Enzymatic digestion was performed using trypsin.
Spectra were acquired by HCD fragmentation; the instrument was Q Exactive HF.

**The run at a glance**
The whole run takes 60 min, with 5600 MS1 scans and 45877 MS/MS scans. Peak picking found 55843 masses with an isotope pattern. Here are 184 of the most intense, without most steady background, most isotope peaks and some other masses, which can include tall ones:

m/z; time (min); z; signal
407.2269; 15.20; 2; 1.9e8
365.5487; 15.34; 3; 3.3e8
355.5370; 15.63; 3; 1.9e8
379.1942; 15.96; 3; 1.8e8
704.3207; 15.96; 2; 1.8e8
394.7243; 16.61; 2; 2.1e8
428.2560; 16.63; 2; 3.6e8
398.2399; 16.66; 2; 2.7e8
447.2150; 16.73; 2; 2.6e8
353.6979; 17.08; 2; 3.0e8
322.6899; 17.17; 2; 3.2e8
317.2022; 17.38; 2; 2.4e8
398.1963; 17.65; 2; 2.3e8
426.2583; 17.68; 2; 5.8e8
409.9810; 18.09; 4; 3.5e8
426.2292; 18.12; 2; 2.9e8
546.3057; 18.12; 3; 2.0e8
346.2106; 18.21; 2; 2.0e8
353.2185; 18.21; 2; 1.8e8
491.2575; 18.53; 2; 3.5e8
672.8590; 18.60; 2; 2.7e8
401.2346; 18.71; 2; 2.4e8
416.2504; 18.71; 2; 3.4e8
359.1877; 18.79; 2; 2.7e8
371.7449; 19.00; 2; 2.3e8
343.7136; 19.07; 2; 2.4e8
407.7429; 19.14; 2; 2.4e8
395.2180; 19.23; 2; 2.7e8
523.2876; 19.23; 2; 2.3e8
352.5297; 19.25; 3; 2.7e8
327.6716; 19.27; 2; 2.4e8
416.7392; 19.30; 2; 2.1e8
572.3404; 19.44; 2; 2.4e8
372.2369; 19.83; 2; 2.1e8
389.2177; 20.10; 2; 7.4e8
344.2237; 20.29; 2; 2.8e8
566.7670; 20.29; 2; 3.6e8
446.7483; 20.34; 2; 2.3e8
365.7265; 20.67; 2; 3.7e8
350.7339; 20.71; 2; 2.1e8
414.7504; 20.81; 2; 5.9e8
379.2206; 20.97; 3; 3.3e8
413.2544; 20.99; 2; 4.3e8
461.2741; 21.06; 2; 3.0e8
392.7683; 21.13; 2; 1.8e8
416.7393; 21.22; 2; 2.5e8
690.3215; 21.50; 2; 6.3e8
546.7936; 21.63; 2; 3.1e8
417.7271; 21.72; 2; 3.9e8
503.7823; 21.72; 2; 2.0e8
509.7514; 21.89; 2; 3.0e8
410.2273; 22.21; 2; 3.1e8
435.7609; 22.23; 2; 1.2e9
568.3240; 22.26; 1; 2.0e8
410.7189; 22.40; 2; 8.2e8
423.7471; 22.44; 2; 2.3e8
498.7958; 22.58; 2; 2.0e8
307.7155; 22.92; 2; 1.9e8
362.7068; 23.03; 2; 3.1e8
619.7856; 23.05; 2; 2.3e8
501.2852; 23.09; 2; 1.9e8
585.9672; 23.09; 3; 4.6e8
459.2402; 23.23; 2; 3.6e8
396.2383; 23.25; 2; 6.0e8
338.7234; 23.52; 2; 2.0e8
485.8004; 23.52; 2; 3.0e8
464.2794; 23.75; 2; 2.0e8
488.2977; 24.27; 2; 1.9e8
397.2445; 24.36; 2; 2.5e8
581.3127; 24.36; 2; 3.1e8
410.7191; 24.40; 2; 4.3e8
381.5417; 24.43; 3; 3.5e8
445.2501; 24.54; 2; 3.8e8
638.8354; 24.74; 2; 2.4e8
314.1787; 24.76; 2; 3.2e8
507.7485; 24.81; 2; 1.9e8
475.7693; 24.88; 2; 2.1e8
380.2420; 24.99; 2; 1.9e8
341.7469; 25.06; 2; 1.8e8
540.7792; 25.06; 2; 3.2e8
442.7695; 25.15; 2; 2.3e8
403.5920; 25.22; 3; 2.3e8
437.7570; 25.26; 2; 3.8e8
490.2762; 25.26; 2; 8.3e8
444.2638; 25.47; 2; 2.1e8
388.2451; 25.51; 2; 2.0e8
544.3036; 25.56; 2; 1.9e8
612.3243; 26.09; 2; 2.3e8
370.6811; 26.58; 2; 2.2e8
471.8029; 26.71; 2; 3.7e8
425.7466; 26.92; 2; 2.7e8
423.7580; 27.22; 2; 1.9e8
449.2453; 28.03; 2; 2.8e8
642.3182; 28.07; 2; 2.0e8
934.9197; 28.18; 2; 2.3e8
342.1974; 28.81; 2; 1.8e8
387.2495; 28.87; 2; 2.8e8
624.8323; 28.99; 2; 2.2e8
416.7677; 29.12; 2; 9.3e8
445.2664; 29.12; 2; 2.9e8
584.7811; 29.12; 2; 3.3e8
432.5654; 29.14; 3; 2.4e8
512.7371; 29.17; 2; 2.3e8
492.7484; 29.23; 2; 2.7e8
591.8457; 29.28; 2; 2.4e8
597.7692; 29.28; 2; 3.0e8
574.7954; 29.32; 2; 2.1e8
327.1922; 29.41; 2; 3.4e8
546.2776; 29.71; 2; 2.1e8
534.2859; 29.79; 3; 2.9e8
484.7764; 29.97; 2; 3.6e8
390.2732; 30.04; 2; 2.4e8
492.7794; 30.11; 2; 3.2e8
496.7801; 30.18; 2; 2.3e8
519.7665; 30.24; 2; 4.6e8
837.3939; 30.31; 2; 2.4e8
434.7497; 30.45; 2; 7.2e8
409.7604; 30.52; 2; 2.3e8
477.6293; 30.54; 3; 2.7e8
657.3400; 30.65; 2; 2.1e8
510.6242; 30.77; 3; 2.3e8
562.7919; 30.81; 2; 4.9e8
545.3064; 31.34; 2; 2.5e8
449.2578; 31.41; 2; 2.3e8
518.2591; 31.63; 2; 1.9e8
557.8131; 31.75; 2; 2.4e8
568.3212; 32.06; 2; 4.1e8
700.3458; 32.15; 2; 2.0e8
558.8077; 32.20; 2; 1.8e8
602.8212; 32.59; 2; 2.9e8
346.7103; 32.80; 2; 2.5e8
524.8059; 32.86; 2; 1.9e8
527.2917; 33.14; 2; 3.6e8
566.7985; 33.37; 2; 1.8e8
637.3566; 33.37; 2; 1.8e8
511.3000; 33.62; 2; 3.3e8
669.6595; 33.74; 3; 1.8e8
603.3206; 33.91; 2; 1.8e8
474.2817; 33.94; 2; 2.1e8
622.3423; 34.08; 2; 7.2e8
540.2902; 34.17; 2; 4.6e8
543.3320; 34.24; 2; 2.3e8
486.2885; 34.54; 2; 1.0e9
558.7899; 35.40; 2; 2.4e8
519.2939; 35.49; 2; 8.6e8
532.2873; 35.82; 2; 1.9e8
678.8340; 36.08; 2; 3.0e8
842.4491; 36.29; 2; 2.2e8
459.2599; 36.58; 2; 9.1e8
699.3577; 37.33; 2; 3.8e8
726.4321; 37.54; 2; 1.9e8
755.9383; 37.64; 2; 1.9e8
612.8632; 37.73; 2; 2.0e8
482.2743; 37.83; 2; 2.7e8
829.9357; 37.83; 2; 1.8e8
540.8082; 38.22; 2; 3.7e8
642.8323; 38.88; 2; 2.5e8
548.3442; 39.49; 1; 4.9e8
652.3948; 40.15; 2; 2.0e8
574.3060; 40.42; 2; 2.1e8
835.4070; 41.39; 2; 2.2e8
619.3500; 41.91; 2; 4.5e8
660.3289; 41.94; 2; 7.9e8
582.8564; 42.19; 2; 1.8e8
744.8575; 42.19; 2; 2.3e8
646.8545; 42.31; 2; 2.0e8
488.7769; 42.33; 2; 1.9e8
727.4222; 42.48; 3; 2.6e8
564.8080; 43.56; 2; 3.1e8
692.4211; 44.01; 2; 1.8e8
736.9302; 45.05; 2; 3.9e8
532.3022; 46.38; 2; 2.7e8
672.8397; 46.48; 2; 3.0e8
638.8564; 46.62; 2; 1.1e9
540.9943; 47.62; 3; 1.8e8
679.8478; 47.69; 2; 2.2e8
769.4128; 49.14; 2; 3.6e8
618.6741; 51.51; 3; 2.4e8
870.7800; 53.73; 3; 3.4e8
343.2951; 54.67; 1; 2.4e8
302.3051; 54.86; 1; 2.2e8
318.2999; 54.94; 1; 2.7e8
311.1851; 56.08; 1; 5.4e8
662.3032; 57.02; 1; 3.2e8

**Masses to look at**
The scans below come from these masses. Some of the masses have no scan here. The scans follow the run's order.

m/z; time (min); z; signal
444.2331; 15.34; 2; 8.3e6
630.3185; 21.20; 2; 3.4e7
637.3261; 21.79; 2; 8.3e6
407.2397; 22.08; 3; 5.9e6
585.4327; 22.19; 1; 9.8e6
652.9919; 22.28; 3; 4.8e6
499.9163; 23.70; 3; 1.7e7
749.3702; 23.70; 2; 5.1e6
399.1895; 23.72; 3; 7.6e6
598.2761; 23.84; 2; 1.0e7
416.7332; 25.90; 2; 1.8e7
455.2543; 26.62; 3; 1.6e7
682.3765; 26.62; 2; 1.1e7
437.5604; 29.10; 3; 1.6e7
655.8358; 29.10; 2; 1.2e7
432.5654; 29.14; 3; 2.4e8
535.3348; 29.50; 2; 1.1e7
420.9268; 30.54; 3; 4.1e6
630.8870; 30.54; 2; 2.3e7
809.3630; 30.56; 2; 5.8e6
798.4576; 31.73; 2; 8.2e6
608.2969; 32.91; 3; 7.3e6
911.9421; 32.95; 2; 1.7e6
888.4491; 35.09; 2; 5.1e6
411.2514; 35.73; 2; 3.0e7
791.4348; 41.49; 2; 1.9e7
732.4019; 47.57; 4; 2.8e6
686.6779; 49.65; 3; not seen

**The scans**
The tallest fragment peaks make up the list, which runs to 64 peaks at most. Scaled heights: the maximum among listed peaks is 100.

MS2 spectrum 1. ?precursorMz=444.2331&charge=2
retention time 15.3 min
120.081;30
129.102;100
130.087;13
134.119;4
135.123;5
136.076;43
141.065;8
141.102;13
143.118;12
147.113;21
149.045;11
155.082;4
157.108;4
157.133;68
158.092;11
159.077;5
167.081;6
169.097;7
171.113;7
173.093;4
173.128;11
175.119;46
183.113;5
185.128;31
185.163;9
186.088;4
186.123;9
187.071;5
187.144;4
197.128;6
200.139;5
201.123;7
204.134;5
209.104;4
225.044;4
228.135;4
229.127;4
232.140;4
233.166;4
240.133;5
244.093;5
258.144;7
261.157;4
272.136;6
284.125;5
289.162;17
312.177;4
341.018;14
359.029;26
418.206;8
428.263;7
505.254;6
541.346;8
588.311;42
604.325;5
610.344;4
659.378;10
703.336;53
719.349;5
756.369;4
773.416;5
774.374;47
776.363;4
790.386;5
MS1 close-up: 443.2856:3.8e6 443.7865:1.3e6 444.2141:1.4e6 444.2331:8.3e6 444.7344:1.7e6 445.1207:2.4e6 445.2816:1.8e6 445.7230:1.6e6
Shortlist:
1. IADGLENR	near certain, 99%
Explained peaks:
157.133  a2
703.336  y6
774.374  y7
175.119  y1
588.311  y5
185.128  b2
289.162  y2
158.092  y1-NH3
418.206  y3
272.136  y2-NH3
244.093  internal-ADG
756.369  y7-H2O
157.108  y1-H2O

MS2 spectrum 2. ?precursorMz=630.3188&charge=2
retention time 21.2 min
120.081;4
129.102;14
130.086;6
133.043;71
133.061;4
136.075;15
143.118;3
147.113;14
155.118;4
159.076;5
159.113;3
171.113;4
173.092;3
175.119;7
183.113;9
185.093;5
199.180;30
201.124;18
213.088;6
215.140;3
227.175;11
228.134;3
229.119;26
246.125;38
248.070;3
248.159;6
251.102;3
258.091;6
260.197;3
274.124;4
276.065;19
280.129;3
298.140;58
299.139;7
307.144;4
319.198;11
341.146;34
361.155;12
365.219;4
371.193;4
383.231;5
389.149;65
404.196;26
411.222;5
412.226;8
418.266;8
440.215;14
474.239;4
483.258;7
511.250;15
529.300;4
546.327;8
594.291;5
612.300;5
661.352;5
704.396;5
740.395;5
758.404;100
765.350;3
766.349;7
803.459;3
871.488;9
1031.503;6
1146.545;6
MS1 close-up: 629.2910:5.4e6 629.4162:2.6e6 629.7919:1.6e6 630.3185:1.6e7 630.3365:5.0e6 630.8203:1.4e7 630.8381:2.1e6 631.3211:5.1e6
Shortlist:
1. IDC(cam)IPDQVATK	near certain, 99%
Explained peaks:
758.404  y7
133.043  C(cam) immonium
389.149  b3
341.146  internal-PDQ
229.119  b2
201.124  a2
511.250  internal-PDQVA
440.215  internal-PDQV
147.113  y1
129.102  y1-H2O
361.155  a3
319.198  y3
871.488  y8
546.327  y5
418.266  y4
1146.545  y10
248.159  y2
130.086  y1-NH3
740.395  y7-H2O
661.352  y6
612.300  internal-PDQVAT
529.300  y5-NH3
371.193  y7-NH3^2+

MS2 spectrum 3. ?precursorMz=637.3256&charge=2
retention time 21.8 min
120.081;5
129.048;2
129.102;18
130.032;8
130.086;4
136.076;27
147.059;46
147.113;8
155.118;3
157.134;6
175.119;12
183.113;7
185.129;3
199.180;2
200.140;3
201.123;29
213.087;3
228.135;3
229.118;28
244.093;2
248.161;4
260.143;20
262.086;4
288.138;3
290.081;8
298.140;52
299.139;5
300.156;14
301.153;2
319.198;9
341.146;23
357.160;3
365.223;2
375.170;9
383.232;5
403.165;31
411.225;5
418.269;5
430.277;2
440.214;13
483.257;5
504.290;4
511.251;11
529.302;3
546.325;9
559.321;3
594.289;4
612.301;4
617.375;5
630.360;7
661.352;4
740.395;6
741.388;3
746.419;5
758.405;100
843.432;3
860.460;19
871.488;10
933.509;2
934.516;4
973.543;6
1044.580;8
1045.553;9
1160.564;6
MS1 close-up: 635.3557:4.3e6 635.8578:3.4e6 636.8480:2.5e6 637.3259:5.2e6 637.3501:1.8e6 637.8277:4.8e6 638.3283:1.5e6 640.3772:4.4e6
Compared with scan 2, the neutral mass is about 14.01 Da heavier. Shared peaks include that scan's y1, y2, y3, y4, y5, y6, y7 and y8. Shifted by that mass: that scan's b3 to 403.165, y10 to 1160.564.
Shortlist:
1. IDC(pam)IPDQVATK	likely, 75%
2. another sequence or form	long shot, 25%
Explained peaks:
758.405  y7
403.165  b3
201.123  a2
229.118  b2
341.146  internal-PDQ
260.143  internal-C(pam)I-CO
129.102  y1-H2O
440.214  internal-PDQV
511.251  internal-PDQVA
871.488  y8
375.170  a3
319.198  y3
546.325  y5
147.113  y1
290.081  internal-DC(pam)
740.395  y7-H2O
1160.564  y10
418.269  y4
262.086  internal-DC(pam)-CO
661.352  y6
612.301  internal-PDQVAT
248.161  y2
130.086  y1-NH3
213.087  internal-PD
529.302  y5-NH3
288.138  internal-C(pam)I
200.140  internal-QV-CO
228.135  internal-QV
244.093  internal-DQ

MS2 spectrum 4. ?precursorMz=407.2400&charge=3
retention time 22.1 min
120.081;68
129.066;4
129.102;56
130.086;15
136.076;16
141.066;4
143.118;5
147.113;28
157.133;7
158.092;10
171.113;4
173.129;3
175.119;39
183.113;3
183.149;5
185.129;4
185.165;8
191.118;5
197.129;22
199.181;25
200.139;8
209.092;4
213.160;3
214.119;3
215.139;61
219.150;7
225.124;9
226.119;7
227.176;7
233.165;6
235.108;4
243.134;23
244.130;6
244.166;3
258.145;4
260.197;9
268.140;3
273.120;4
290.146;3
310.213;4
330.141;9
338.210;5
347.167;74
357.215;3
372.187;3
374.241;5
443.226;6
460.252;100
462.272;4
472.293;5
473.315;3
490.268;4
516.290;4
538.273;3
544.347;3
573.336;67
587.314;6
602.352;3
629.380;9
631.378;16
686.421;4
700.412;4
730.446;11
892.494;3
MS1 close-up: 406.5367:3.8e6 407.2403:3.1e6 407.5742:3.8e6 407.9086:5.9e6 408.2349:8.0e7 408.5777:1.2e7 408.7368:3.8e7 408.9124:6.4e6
Shortlist:
1. VFDKVSAVNIK	near certain, 99%
Explained peaks:
120.081  F immonium
129.102  y1-H2O
147.113  y1
631.378  y6
130.086  y1-NH3
730.446  y7
260.197  y2
219.150  a2
374.241  y3
462.272  a4
490.268  b4
544.347  y5
357.215  y3-NH3

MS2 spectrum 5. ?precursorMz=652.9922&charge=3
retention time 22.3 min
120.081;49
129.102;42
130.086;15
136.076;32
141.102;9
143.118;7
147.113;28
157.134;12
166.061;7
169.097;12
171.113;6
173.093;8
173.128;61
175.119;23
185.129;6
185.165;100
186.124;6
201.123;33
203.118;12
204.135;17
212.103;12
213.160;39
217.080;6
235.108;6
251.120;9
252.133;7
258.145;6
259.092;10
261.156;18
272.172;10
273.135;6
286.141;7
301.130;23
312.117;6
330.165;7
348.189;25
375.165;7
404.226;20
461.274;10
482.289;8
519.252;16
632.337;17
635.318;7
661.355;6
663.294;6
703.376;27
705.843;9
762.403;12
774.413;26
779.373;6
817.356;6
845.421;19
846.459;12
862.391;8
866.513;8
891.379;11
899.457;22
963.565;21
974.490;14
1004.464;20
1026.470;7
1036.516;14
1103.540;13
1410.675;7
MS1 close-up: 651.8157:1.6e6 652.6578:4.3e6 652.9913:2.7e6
Shortlist:
1. IVADFPNYHHTAEISGGK picked at isotope +1	near certain, 99%
Explained peaks:
185.165  a2
120.081  F immonium
129.102  y1-H2O
213.160  b2
136.076  Y immonium
147.113  y1
348.189  y4
899.457  y9
261.156  y3
204.135  y2
130.086  y1-NH3
1036.516  y10
762.403  y8
461.274  y5
705.843  y13^2+
1410.675  y13
286.141  internal-VAD
375.165  internal-PNY
330.165  internal-EIS
258.145  internal-ISG
661.355  y7
779.373  y14^2+
186.124  y2-H2O

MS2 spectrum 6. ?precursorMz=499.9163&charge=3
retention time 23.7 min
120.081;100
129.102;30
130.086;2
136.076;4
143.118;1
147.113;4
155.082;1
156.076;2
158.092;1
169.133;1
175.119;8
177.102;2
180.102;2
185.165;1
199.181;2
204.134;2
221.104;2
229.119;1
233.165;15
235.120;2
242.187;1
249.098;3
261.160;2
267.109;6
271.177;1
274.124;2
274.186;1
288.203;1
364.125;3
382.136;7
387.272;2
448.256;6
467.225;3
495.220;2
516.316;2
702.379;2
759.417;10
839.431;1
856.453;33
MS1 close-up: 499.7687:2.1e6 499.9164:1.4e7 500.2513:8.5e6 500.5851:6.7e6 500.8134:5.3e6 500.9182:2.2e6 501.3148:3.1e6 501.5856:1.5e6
Shortlist:
1. FLDEHPGGEEVLR	near certain, 99%
Explained peaks:
120.081  F immonium
856.453  y8
233.165  a2
175.119  y1
382.136  internal-DEH
267.109  internal-EH
249.098  internal-EH-H2O
364.125  internal-DEH-H2O
495.220  internal-LDEH
702.379  y6
235.120  internal-HP
261.160  b2
387.272  y3
516.316  y4
839.431  y8-NH3
288.203  y2
229.119  internal-LD
155.082  internal-PG
271.177  y2-NH3
158.092  y1-NH3

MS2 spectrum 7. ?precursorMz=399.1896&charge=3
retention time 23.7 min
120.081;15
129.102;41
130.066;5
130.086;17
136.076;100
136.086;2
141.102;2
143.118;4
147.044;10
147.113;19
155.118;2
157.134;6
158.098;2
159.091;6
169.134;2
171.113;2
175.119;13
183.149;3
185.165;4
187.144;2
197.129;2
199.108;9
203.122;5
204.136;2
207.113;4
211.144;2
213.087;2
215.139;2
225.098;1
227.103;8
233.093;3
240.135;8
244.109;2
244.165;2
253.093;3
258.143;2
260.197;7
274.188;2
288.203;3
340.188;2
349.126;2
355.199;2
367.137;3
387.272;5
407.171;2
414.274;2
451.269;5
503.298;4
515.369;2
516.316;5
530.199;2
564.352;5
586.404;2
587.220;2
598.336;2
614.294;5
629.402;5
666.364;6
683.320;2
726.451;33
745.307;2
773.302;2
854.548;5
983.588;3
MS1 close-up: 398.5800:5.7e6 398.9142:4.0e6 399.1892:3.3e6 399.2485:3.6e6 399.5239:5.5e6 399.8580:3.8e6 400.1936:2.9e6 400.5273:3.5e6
Shortlist:
1. YNDHYGWLK	near certain, 98%
Explained peaks:
136.076  Y immonium
129.102  y1-H2O
147.113  y1
130.086  y1-NH3
260.197  y2
159.091  W immonium
666.364  y5
503.298  y4
367.137  b6-NH3^2+
407.171  internal-YGW
530.199  b4
Looks chimeric with: IPEKPLEIVR (3+, m/z 398.58): y1 175.119, b2 211.144, y2 274.188, b3 340.188, y3 387.272, y4 516.316, y5 629.402, y6 726.451, y7 854.548, y8 983.588

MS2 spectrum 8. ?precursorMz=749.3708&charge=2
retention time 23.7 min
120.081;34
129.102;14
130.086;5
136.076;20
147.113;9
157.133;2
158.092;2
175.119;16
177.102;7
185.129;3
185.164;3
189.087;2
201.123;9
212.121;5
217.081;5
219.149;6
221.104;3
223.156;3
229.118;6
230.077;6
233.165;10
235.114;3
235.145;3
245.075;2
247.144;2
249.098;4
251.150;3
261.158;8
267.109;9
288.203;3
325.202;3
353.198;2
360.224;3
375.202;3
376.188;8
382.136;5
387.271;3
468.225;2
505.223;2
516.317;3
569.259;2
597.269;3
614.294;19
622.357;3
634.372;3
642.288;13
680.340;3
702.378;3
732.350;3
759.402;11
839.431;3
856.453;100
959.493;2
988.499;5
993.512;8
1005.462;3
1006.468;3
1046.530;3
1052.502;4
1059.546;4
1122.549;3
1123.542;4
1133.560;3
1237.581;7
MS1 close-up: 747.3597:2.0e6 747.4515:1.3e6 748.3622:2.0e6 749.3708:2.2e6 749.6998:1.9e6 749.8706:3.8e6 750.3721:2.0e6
Same neutral mass as scan 6, in a different charge state and at about the same time. The peaks in common include that scan's b2, y1, y2, y3, y4, y6 and y8.
Shortlist:
1. FLDEHPGGEEVLR	near certain, 99%
Explained peaks:
856.453  y8
120.081  F immonium
614.294  a5
175.119  y1
642.288  b5
759.402  y7
233.165  a2
267.109  internal-EH
201.123  internal-LD-CO
376.188  b3
261.158  b2
993.512  y9
1237.581  y11
229.118  internal-LD
217.081  internal-DE-CO
382.136  internal-DEH
249.098  internal-EH-H2O
839.431  y8-NH3
1122.549  y10
516.317  y4
387.271  y3
702.378  y6
288.203  y2
569.259  internal-PGGEEV
245.075  internal-DE
158.092  y1-NH3

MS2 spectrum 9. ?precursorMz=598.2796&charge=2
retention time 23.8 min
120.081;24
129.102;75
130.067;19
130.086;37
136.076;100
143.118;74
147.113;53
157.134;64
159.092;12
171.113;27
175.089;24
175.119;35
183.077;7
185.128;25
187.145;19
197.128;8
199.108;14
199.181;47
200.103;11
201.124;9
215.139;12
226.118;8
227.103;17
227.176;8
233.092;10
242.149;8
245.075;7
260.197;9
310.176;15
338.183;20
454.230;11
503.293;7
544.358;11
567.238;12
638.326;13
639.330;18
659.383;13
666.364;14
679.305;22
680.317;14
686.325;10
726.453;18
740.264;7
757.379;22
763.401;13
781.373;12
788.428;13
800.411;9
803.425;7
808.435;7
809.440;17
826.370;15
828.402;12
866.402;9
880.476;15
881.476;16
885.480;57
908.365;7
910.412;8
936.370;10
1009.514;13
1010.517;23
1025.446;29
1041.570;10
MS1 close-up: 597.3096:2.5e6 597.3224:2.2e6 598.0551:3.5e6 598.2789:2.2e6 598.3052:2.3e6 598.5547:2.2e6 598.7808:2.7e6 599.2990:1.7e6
Same neutral mass as scan 7, in a different charge state and at about the same time. The peaks in common include scan 7's y1, y2, y4 and y5.
Shortlist:
1. YNDHYGWLK	near certain, 99%
Explained peaks:
136.076  Y immonium
129.102  y1-H2O
147.113  y1
130.086  y1-NH3
666.364  y5
159.092  W immonium
936.370  b7
260.197  y2
503.293  y4
803.425  y6

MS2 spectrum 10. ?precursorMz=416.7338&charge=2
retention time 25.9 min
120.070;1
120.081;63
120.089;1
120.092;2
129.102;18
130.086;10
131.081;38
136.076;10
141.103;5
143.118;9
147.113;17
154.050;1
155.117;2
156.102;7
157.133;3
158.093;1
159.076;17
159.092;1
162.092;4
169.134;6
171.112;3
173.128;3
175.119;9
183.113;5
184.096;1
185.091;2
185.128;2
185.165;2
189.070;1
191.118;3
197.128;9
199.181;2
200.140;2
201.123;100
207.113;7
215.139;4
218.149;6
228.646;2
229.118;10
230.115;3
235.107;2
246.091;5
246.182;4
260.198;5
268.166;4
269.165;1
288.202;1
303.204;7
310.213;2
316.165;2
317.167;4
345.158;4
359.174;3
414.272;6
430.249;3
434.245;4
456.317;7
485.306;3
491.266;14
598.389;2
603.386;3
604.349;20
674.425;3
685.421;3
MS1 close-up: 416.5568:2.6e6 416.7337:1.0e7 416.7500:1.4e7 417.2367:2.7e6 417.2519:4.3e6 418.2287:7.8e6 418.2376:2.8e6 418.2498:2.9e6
Shortlist:
1. DIIGMGVK	very likely, 95%
Explained peaks:
201.123  a2
604.349  y6
129.102  y1-H2O
147.113  y1
491.266  y5
130.086  y1-NH3
229.118  b2
303.204  y3
246.091  internal-GMG
345.158  internal-GMGV
434.245  y4
246.182  y2
359.174  internal-IGMG

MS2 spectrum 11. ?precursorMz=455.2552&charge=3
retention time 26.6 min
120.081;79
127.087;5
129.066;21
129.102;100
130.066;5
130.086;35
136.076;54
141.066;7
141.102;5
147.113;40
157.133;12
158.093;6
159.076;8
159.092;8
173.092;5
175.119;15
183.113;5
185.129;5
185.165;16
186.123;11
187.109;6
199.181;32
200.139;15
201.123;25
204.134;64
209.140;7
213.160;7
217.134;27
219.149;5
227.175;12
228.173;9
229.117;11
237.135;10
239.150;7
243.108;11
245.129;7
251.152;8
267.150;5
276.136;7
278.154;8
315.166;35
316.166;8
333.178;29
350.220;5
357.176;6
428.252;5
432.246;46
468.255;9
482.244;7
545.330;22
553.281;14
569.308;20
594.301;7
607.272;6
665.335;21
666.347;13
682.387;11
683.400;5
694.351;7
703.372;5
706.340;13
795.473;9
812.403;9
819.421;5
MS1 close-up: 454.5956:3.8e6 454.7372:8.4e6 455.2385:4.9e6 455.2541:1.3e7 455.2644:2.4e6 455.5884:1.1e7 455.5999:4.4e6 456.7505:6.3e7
Shortlist:
1. VKEAYDLLVEGK	near certain, 99%
Explained peaks:
129.102  y1-H2O
204.134  y2
136.076  Y immonium
432.246  y4
147.113  y1
315.166  y3-H2O
130.086  y1-NH3
333.178  y3
545.330  y5
706.340  b6
186.123  y2-H2O
228.173  b2
187.109  y2-NH3
428.252  b4
819.421  b7

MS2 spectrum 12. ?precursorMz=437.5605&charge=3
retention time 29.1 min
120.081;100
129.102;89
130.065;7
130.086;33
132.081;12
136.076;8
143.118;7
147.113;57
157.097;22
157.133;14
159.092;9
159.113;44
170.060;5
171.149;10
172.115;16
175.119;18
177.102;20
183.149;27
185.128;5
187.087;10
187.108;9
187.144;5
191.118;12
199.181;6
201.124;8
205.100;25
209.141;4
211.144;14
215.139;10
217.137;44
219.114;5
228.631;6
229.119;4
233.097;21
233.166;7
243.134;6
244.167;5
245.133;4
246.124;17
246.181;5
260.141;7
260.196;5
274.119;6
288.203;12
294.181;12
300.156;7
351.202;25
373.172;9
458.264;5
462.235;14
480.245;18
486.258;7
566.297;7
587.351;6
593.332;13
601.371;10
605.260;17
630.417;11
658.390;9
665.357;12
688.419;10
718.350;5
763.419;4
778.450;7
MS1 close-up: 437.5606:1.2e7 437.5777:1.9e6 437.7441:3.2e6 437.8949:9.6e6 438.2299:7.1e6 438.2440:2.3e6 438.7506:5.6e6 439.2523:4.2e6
Shortlist:
1. TMKEDILEGFK	near certain, 99%
Explained peaks:
120.081  F immonium
129.102  y1-H2O
147.113  y1
130.086  y1-NH3
205.100  a2
351.202  y3
233.097  b2
480.245  y4
605.260  b5
462.235  y4-H2O
593.332  y5
294.181  y2
373.172  internal-KED
300.156  internal-LEG
486.258  internal-KEDI
718.350  b6

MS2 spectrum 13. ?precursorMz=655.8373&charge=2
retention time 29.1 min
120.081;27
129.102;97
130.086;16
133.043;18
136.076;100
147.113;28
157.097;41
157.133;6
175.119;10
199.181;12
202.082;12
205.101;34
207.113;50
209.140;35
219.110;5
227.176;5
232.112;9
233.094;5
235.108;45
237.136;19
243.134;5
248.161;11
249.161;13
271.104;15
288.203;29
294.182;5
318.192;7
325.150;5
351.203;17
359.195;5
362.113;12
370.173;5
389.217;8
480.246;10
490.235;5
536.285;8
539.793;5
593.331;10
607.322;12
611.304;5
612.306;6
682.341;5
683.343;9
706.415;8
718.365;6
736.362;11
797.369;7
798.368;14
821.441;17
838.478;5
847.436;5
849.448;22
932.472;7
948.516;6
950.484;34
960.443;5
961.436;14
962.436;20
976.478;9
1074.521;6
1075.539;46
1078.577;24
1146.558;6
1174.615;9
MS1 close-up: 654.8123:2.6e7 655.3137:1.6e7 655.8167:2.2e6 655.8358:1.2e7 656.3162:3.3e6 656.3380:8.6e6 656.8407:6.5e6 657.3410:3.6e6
The same neutral mass as scan 12, in a different charge state and at about the same time. The peaks in common include that scan's b2, y1, y2, y3, y4 and y5.
Shortlist:
1. TMKEDILEGFK	near certain, 99%
Explained peaks:
129.102  y1-H2O
205.101  a2
950.484  y8
147.113  y1
120.081  F immonium
1078.577  y9
351.203  y3
821.441  y7
130.086  y1-NH3
480.246  y4
593.331  y5
706.415  y6
932.472  y8-H2O
1146.558  b10-H2O
539.793  y9^2+
294.182  y2
490.235  b4
233.094  b2

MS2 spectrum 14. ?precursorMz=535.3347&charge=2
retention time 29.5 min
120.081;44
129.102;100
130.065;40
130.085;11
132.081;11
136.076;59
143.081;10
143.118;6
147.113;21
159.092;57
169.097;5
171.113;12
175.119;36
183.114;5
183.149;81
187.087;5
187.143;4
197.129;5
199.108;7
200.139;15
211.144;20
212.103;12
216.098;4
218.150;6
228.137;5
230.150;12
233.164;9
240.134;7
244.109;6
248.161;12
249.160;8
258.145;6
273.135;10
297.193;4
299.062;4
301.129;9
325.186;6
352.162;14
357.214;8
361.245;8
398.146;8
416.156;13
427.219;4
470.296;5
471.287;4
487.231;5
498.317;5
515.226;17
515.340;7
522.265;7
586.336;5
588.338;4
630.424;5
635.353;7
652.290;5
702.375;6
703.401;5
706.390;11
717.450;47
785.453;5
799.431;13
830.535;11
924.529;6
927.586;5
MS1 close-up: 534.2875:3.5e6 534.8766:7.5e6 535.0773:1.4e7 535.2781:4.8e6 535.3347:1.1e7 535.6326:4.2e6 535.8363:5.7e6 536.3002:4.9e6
Shortlist:
1. AAPISGLVLTK	very likely, 95%
Explained peaks:
129.102  y1-H2O
717.450  y7
147.113  y1
248.161  y2
230.150  y2-H2O
130.085  y1-NH3
830.535  y8
143.081  b2
361.245  y3
240.134  b3
630.424  y6
927.586  y9
Looks chimeric with: VDHIGIAVPNLQEAK (3+, m/z 535.30): y2 218.150, b3 352.162, b5 522.265, y5 588.338, b6 635.353, y6 702.375, b7 706.390, y7 799.431

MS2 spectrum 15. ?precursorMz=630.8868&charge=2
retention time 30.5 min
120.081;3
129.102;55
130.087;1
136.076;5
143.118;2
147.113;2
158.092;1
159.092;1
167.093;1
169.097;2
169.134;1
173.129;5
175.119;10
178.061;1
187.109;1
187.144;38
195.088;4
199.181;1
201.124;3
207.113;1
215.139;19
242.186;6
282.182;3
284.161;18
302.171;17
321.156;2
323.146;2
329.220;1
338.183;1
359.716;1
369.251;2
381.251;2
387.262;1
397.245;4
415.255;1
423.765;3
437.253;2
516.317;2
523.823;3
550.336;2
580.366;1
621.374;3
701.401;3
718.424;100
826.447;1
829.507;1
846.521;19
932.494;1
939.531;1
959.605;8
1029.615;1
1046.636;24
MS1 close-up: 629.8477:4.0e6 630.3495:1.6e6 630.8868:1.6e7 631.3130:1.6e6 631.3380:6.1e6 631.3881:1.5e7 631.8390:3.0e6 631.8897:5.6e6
Shortlist:
1. TLSLKPAIVYR	near certain, 99%
Explained peaks:
718.424  y6
187.144  a2
1046.636  y9
215.139  b2
846.521  y7
284.161  b3-H2O
302.171  b3
175.119  y1
959.605  y8
242.186  internal-LK
173.129  internal-LS-CO
136.076  Y immonium
397.245  b4-H2O
201.124  internal-LS
282.182  internal-PAI
621.374  y5
701.401  y6-NH3
423.765  y7^2+
523.823  y9^2+
169.097  internal-PA
381.251  internal-PAIV
437.253  y3
321.156  y2-NH3
550.336  y4
359.716  y6^2+
158.092  y1-NH3
338.183  y2
1029.615  y9-NH3
415.255  b4
387.262  a4
329.220  internal-SLK
580.366  y10^2+

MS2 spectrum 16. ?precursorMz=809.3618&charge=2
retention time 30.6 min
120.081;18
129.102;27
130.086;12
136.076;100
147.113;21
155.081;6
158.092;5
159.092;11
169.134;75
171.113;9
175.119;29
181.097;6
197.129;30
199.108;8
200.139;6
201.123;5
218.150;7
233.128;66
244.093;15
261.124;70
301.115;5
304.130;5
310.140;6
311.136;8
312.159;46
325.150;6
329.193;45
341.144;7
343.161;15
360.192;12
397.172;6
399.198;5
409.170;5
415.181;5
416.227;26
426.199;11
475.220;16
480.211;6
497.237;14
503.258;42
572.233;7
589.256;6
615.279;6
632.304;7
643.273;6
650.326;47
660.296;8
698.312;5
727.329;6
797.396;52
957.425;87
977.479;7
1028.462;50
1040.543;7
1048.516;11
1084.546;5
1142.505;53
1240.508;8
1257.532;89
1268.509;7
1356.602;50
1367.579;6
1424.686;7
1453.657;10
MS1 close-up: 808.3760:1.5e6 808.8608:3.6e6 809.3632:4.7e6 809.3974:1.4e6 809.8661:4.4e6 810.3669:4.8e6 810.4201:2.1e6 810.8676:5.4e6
Shortlist:
1. YPVDNAC(cam)FFSSPGR picked at isotope +1	near certain, 99%
Explained peaks:
136.076  Y immonium
1257.532  y11
957.425  y8
169.134  internal-PV-CO
261.124  b2
233.128  a2
1142.505  y10
797.396  y7
1028.462  y9
1356.602  y12
650.326  y6
329.193  y3
503.258  y5
197.129  internal-PV
175.119  y1
416.227  y4
120.081  F immonium
475.220  b4
497.237  internal-PVDNA
360.192  b3
426.199  internal-PVDN
1453.657  y13
1240.508  y11-NH3
660.296  b6
632.304  a6
572.233  b5-NH3
155.081  internal-PG
1367.579  b12-H2O
727.329  y13^2+
643.273  b6-NH3
399.198  y7^2+
301.115  internal-DNA
158.092  y1-NH3

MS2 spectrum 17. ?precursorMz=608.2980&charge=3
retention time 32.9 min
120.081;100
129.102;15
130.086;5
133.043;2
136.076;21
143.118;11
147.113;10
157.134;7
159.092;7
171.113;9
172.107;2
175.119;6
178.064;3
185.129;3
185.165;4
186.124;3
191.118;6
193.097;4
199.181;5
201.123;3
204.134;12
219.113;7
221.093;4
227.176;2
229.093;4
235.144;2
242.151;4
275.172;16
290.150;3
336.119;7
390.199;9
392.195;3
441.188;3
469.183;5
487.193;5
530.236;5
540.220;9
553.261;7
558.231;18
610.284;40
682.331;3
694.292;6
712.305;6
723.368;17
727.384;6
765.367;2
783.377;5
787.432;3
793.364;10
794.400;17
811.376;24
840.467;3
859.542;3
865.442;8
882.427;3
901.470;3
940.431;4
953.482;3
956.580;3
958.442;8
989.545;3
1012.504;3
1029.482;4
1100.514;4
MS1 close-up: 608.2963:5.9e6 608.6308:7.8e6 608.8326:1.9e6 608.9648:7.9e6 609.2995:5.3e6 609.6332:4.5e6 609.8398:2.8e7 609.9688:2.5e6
Shortlist:
1. EYGHAPGVFAALGYDAGK	near certain, 99%
Explained peaks:
120.081  F immonium
610.284  y6
811.376  b8
136.076  Y immonium
558.231  b5
794.400  y8
723.368  y7
275.172  y3
129.102  y1-H2O
204.134  y2
143.118  internal-LG-CO
147.113  y1
793.364  b8-H2O
390.199  y4
540.220  b5-H2O
171.113  internal-LG
865.442  y9
958.442  b9
157.134  internal-AL-CO
336.119  internal-GYD
219.113  internal-FA
553.261  y5
191.118  internal-FA-CO
712.305  b7
694.292  b7-H2O
469.183  b4-H2O
130.086  y1-NH3
783.377  a8
487.193  b4
530.236  a5
1029.482  b10
940.431  b9-H2O
221.093  internal-YG
1100.514  b11
193.097  internal-YG-CO
242.151  internal-ALG
186.124  y2-H2O
185.129  internal-AL
290.150  internal-FAA
1012.504  y10

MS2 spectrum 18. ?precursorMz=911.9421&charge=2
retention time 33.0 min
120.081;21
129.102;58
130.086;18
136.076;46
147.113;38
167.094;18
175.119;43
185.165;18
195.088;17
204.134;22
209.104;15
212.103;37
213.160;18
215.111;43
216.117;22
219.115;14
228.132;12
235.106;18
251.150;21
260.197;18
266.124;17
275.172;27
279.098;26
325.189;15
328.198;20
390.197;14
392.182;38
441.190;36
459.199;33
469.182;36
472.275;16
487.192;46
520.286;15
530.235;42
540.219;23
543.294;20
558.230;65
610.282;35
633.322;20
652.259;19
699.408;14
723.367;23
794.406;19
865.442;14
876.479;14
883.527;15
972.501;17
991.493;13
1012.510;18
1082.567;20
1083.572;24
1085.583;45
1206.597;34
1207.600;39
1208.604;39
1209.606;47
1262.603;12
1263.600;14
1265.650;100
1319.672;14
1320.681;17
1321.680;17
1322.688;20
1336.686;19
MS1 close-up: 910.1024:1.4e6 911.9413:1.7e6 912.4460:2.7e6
Same neutral mass as scan 17, in a different charge state and at about the same time. Recurring here: that scan's y2, y3, y4, y6, y7, y8, y9 and y10.
Shortlist:
1. EYGHAPGVFAALGYDAGK	near certain, 99%
Explained peaks:
1265.650  y13
558.230  b5
129.102  y1-H2O
136.076  Y immonium
487.192  b4
530.235  a5
147.113  y1
469.182  b4-H2O
610.282  y6
459.199  a4
275.172  y3
540.219  b5-H2O
723.367  y7
204.134  y2
120.081  F immonium
543.294  internal-PGVFAA
1322.688  y14-NH3 M+3
1336.686  y14
794.406  y8
1012.510  y10
130.086  y1-NH3
266.124  internal-GHA
1321.680  y14-NH3 M+2
1320.681  y14-NH3 M+1
325.189  internal-APGV
390.197  y4
865.442  y9
1319.672  y14-NH3

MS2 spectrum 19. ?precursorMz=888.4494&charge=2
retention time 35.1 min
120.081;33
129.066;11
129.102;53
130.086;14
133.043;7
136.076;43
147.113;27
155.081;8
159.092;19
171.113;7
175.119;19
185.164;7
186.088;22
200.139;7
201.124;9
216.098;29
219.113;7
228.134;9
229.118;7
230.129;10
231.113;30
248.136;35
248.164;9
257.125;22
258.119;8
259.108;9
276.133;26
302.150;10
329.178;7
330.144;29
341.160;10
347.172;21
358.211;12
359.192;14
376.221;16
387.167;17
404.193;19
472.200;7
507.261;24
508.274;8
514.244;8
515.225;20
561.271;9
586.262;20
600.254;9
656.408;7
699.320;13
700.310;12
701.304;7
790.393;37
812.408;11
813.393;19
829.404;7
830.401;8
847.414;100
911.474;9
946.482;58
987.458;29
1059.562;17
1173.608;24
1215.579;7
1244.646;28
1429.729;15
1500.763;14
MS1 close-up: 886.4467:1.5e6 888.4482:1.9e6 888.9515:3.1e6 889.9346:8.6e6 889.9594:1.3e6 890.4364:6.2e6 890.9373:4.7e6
Shortlist:
1. QFAGQANIVGPWMQTK	near certain, 99%
Explained peaks:
847.414  y7
946.482  y8
129.102  y1-H2O
790.393  y6
248.136  a2
120.081  F immonium
330.144  b3-NH3
1244.646  y11
147.113  y1
276.133  b2
1173.608  y10
507.261  y4
257.125  internal-AGQ
186.088  internal-GQ
347.172  b3
515.225  b5-NH3
586.262  b6-NH3
813.393  b8-NH3
159.092  W immonium
404.193  b4
1059.562  y9
387.167  b4-NH3
376.221  y3
1429.729  y13
1500.763  y14
130.086  y1-NH3
359.192  y3-NH3
699.320  b7-H2O
700.310  b7-NH3
358.211  y3-H2O
129.066  internal-AG
812.408  b8-H2O
341.160  internal-GPW
911.474  b9-H2O
248.164  y2
259.108  b2-NH3
228.134  internal-NI
155.081  internal-GP
514.244  b5-H2O
472.200  internal-GPWM
200.139  internal-NI-CO
219.113  internal-FA
829.404  y7-H2O

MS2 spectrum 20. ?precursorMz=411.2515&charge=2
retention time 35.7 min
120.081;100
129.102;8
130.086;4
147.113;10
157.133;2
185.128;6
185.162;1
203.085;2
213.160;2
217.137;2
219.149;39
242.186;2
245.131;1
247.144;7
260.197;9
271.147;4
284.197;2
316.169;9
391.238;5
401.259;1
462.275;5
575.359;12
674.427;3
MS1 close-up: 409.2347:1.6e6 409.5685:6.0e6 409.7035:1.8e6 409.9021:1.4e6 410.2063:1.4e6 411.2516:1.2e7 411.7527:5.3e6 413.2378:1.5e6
Shortlist:
1. FVLAMLK	near certain, 99%
Explained peaks:
120.081  F immonium
219.149  a2
575.359  y5
147.113  y1
260.197  y2
316.169  internal-LAM
129.102  y1-H2O
247.144  b2
185.128  internal-LA
462.275  y4
391.238  y3
130.086  y1-NH3
674.427  y6
217.137  internal-ML-CO
203.085  internal-AM
157.133  internal-LA-CO
284.197  internal-VLA
242.186  y2-H2O
213.160  internal-VL
245.131  internal-ML

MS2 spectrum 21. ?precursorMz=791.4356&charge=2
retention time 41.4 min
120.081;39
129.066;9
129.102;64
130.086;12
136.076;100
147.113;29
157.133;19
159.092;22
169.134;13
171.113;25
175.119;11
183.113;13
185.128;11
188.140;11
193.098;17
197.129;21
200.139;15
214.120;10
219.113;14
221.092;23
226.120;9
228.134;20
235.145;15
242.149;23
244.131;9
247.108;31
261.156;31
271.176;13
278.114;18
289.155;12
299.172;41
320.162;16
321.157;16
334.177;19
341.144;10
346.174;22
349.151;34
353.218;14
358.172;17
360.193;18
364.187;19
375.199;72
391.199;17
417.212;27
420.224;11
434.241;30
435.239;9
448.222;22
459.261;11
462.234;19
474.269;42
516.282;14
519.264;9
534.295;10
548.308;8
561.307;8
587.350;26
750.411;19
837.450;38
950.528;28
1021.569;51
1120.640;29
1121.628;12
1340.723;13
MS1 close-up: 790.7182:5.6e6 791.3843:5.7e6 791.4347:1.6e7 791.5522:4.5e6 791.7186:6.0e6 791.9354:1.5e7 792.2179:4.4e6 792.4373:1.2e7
Shortlist:
1. GAIGYVALSYLVNNK	near certain, 99%
Explained peaks:
136.076  Y immonium
375.199  y3
129.102  y1-H2O
1021.569  y9
474.269  y4
299.172  b4
837.450  y7
261.156  y2
434.241  a5
147.113  y1
1120.640  y10
950.528  y8
587.350  y5
171.113  internal-IG
221.092  internal-GY
242.149  b3
346.174  internal-LSY-H2O
334.177  internal-IGY
364.187  internal-LSY
750.411  y6
462.234  b5
157.133  internal-AI-CO
391.199  internal-GYVA
358.172  y3-NH3
193.098  internal-GY-CO
320.162  internal-GYV
1340.723  y12
271.176  a4
130.086  y1-NH3
185.128  internal-AI
214.120  internal-VN
129.066  b2
244.131  y2-NH3
561.307  b6

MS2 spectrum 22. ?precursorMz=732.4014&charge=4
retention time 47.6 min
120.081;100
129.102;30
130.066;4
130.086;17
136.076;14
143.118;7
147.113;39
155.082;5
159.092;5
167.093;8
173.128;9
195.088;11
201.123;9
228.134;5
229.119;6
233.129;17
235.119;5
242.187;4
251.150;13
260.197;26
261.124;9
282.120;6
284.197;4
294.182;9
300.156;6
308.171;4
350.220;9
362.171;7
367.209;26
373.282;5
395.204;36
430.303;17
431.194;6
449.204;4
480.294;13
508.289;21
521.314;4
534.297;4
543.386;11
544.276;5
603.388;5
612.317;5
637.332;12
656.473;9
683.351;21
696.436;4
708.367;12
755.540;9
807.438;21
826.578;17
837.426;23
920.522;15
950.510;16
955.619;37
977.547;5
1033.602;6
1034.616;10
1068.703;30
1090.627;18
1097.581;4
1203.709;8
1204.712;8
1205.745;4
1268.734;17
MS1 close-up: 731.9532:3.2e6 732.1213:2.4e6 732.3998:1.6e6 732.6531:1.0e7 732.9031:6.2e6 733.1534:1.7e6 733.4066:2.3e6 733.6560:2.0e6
Shortlist:
1. LHVFDAPGLFPYTSLPHTSILVNLFK	very likely, 90%
Explained peaks:
120.081  F immonium
147.113  y1
129.102  y1-H2O
837.426  b8
683.351  b6
130.086  y1-NH3
1268.734  y11
950.510  b9
136.076  Y immonium
251.150  b2
1034.616  y9
294.182  y2
350.220  b3
362.171  internal-VFD
431.194  internal-FDAP
612.317  b5
1097.581  b10
521.314  y4
449.204  internal-PYTS

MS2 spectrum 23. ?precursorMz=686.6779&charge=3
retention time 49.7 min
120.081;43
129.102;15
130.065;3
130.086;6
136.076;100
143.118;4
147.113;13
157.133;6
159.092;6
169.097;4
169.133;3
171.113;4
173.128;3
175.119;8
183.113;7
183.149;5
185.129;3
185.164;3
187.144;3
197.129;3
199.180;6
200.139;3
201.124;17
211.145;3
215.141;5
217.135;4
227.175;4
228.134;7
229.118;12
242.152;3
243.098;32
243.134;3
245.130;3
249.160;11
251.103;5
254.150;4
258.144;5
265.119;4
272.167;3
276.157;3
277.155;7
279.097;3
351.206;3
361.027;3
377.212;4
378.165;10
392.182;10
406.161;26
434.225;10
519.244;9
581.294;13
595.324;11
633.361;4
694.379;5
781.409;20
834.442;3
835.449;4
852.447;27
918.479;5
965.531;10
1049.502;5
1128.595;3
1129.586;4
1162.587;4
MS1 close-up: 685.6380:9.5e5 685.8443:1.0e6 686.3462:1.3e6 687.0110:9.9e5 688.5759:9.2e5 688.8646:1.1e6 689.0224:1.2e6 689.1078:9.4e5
Shortlist:
1. LDYLDLYLMHWPFGFK	near certain, 99%
Explained peaks:
136.076  Y immonium
120.081  F immonium
781.409  y6
201.124  a2
129.102  y1-H2O
147.113  y1
229.118  b2
595.324  y5
392.182  b3
277.155  y2-NH3
130.086  y1-NH3
159.092  W immonium
251.103  internal-DY-CO
1049.502  y8
1162.587  y9
217.135  internal-LM-CO
245.130  internal-LM
279.097  internal-DY
351.206  y3

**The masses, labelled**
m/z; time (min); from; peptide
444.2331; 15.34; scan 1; IADGLENR
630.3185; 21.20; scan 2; IDC(cam)IPDQVATK
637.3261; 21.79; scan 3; IDC(pam)IPDQVATK (uncertain)
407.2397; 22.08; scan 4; VFDKVSAVNIK
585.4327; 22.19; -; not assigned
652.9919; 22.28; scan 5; IVADFPNYHHTAEISGGK picked at isotope +1
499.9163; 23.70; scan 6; FLDEHPGGEEVLR
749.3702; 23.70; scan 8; FLDEHPGGEEVLR
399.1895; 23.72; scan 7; YNDHYGWLK
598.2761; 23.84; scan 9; YNDHYGWLK
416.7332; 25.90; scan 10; DIIGMGVK
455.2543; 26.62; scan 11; VKEAYDLLVEGK
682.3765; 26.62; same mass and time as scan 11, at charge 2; VKEAYDLLVEGK
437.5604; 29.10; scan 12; TMKEDILEGFK
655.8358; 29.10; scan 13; TMKEDILEGFK
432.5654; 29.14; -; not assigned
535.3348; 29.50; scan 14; AAPISGLVLTK
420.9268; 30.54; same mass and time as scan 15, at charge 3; TLSLKPAIVYR
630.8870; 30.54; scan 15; TLSLKPAIVYR
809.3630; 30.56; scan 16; YPVDNAC(cam)FFSSPGR picked at isotope +1
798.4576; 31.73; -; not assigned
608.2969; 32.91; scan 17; EYGHAPGVFAALGYDAGK
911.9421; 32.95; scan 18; EYGHAPGVFAALGYDAGK
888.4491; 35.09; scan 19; QFAGQANIVGPWMQTK
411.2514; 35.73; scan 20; FVLAMLK
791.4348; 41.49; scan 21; GAIGYVALSYLVNNK
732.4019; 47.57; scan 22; LHVFDAPGLFPYTSLPHTSILVNLFK
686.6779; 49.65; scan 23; LDYLDLYLMHWPFGFK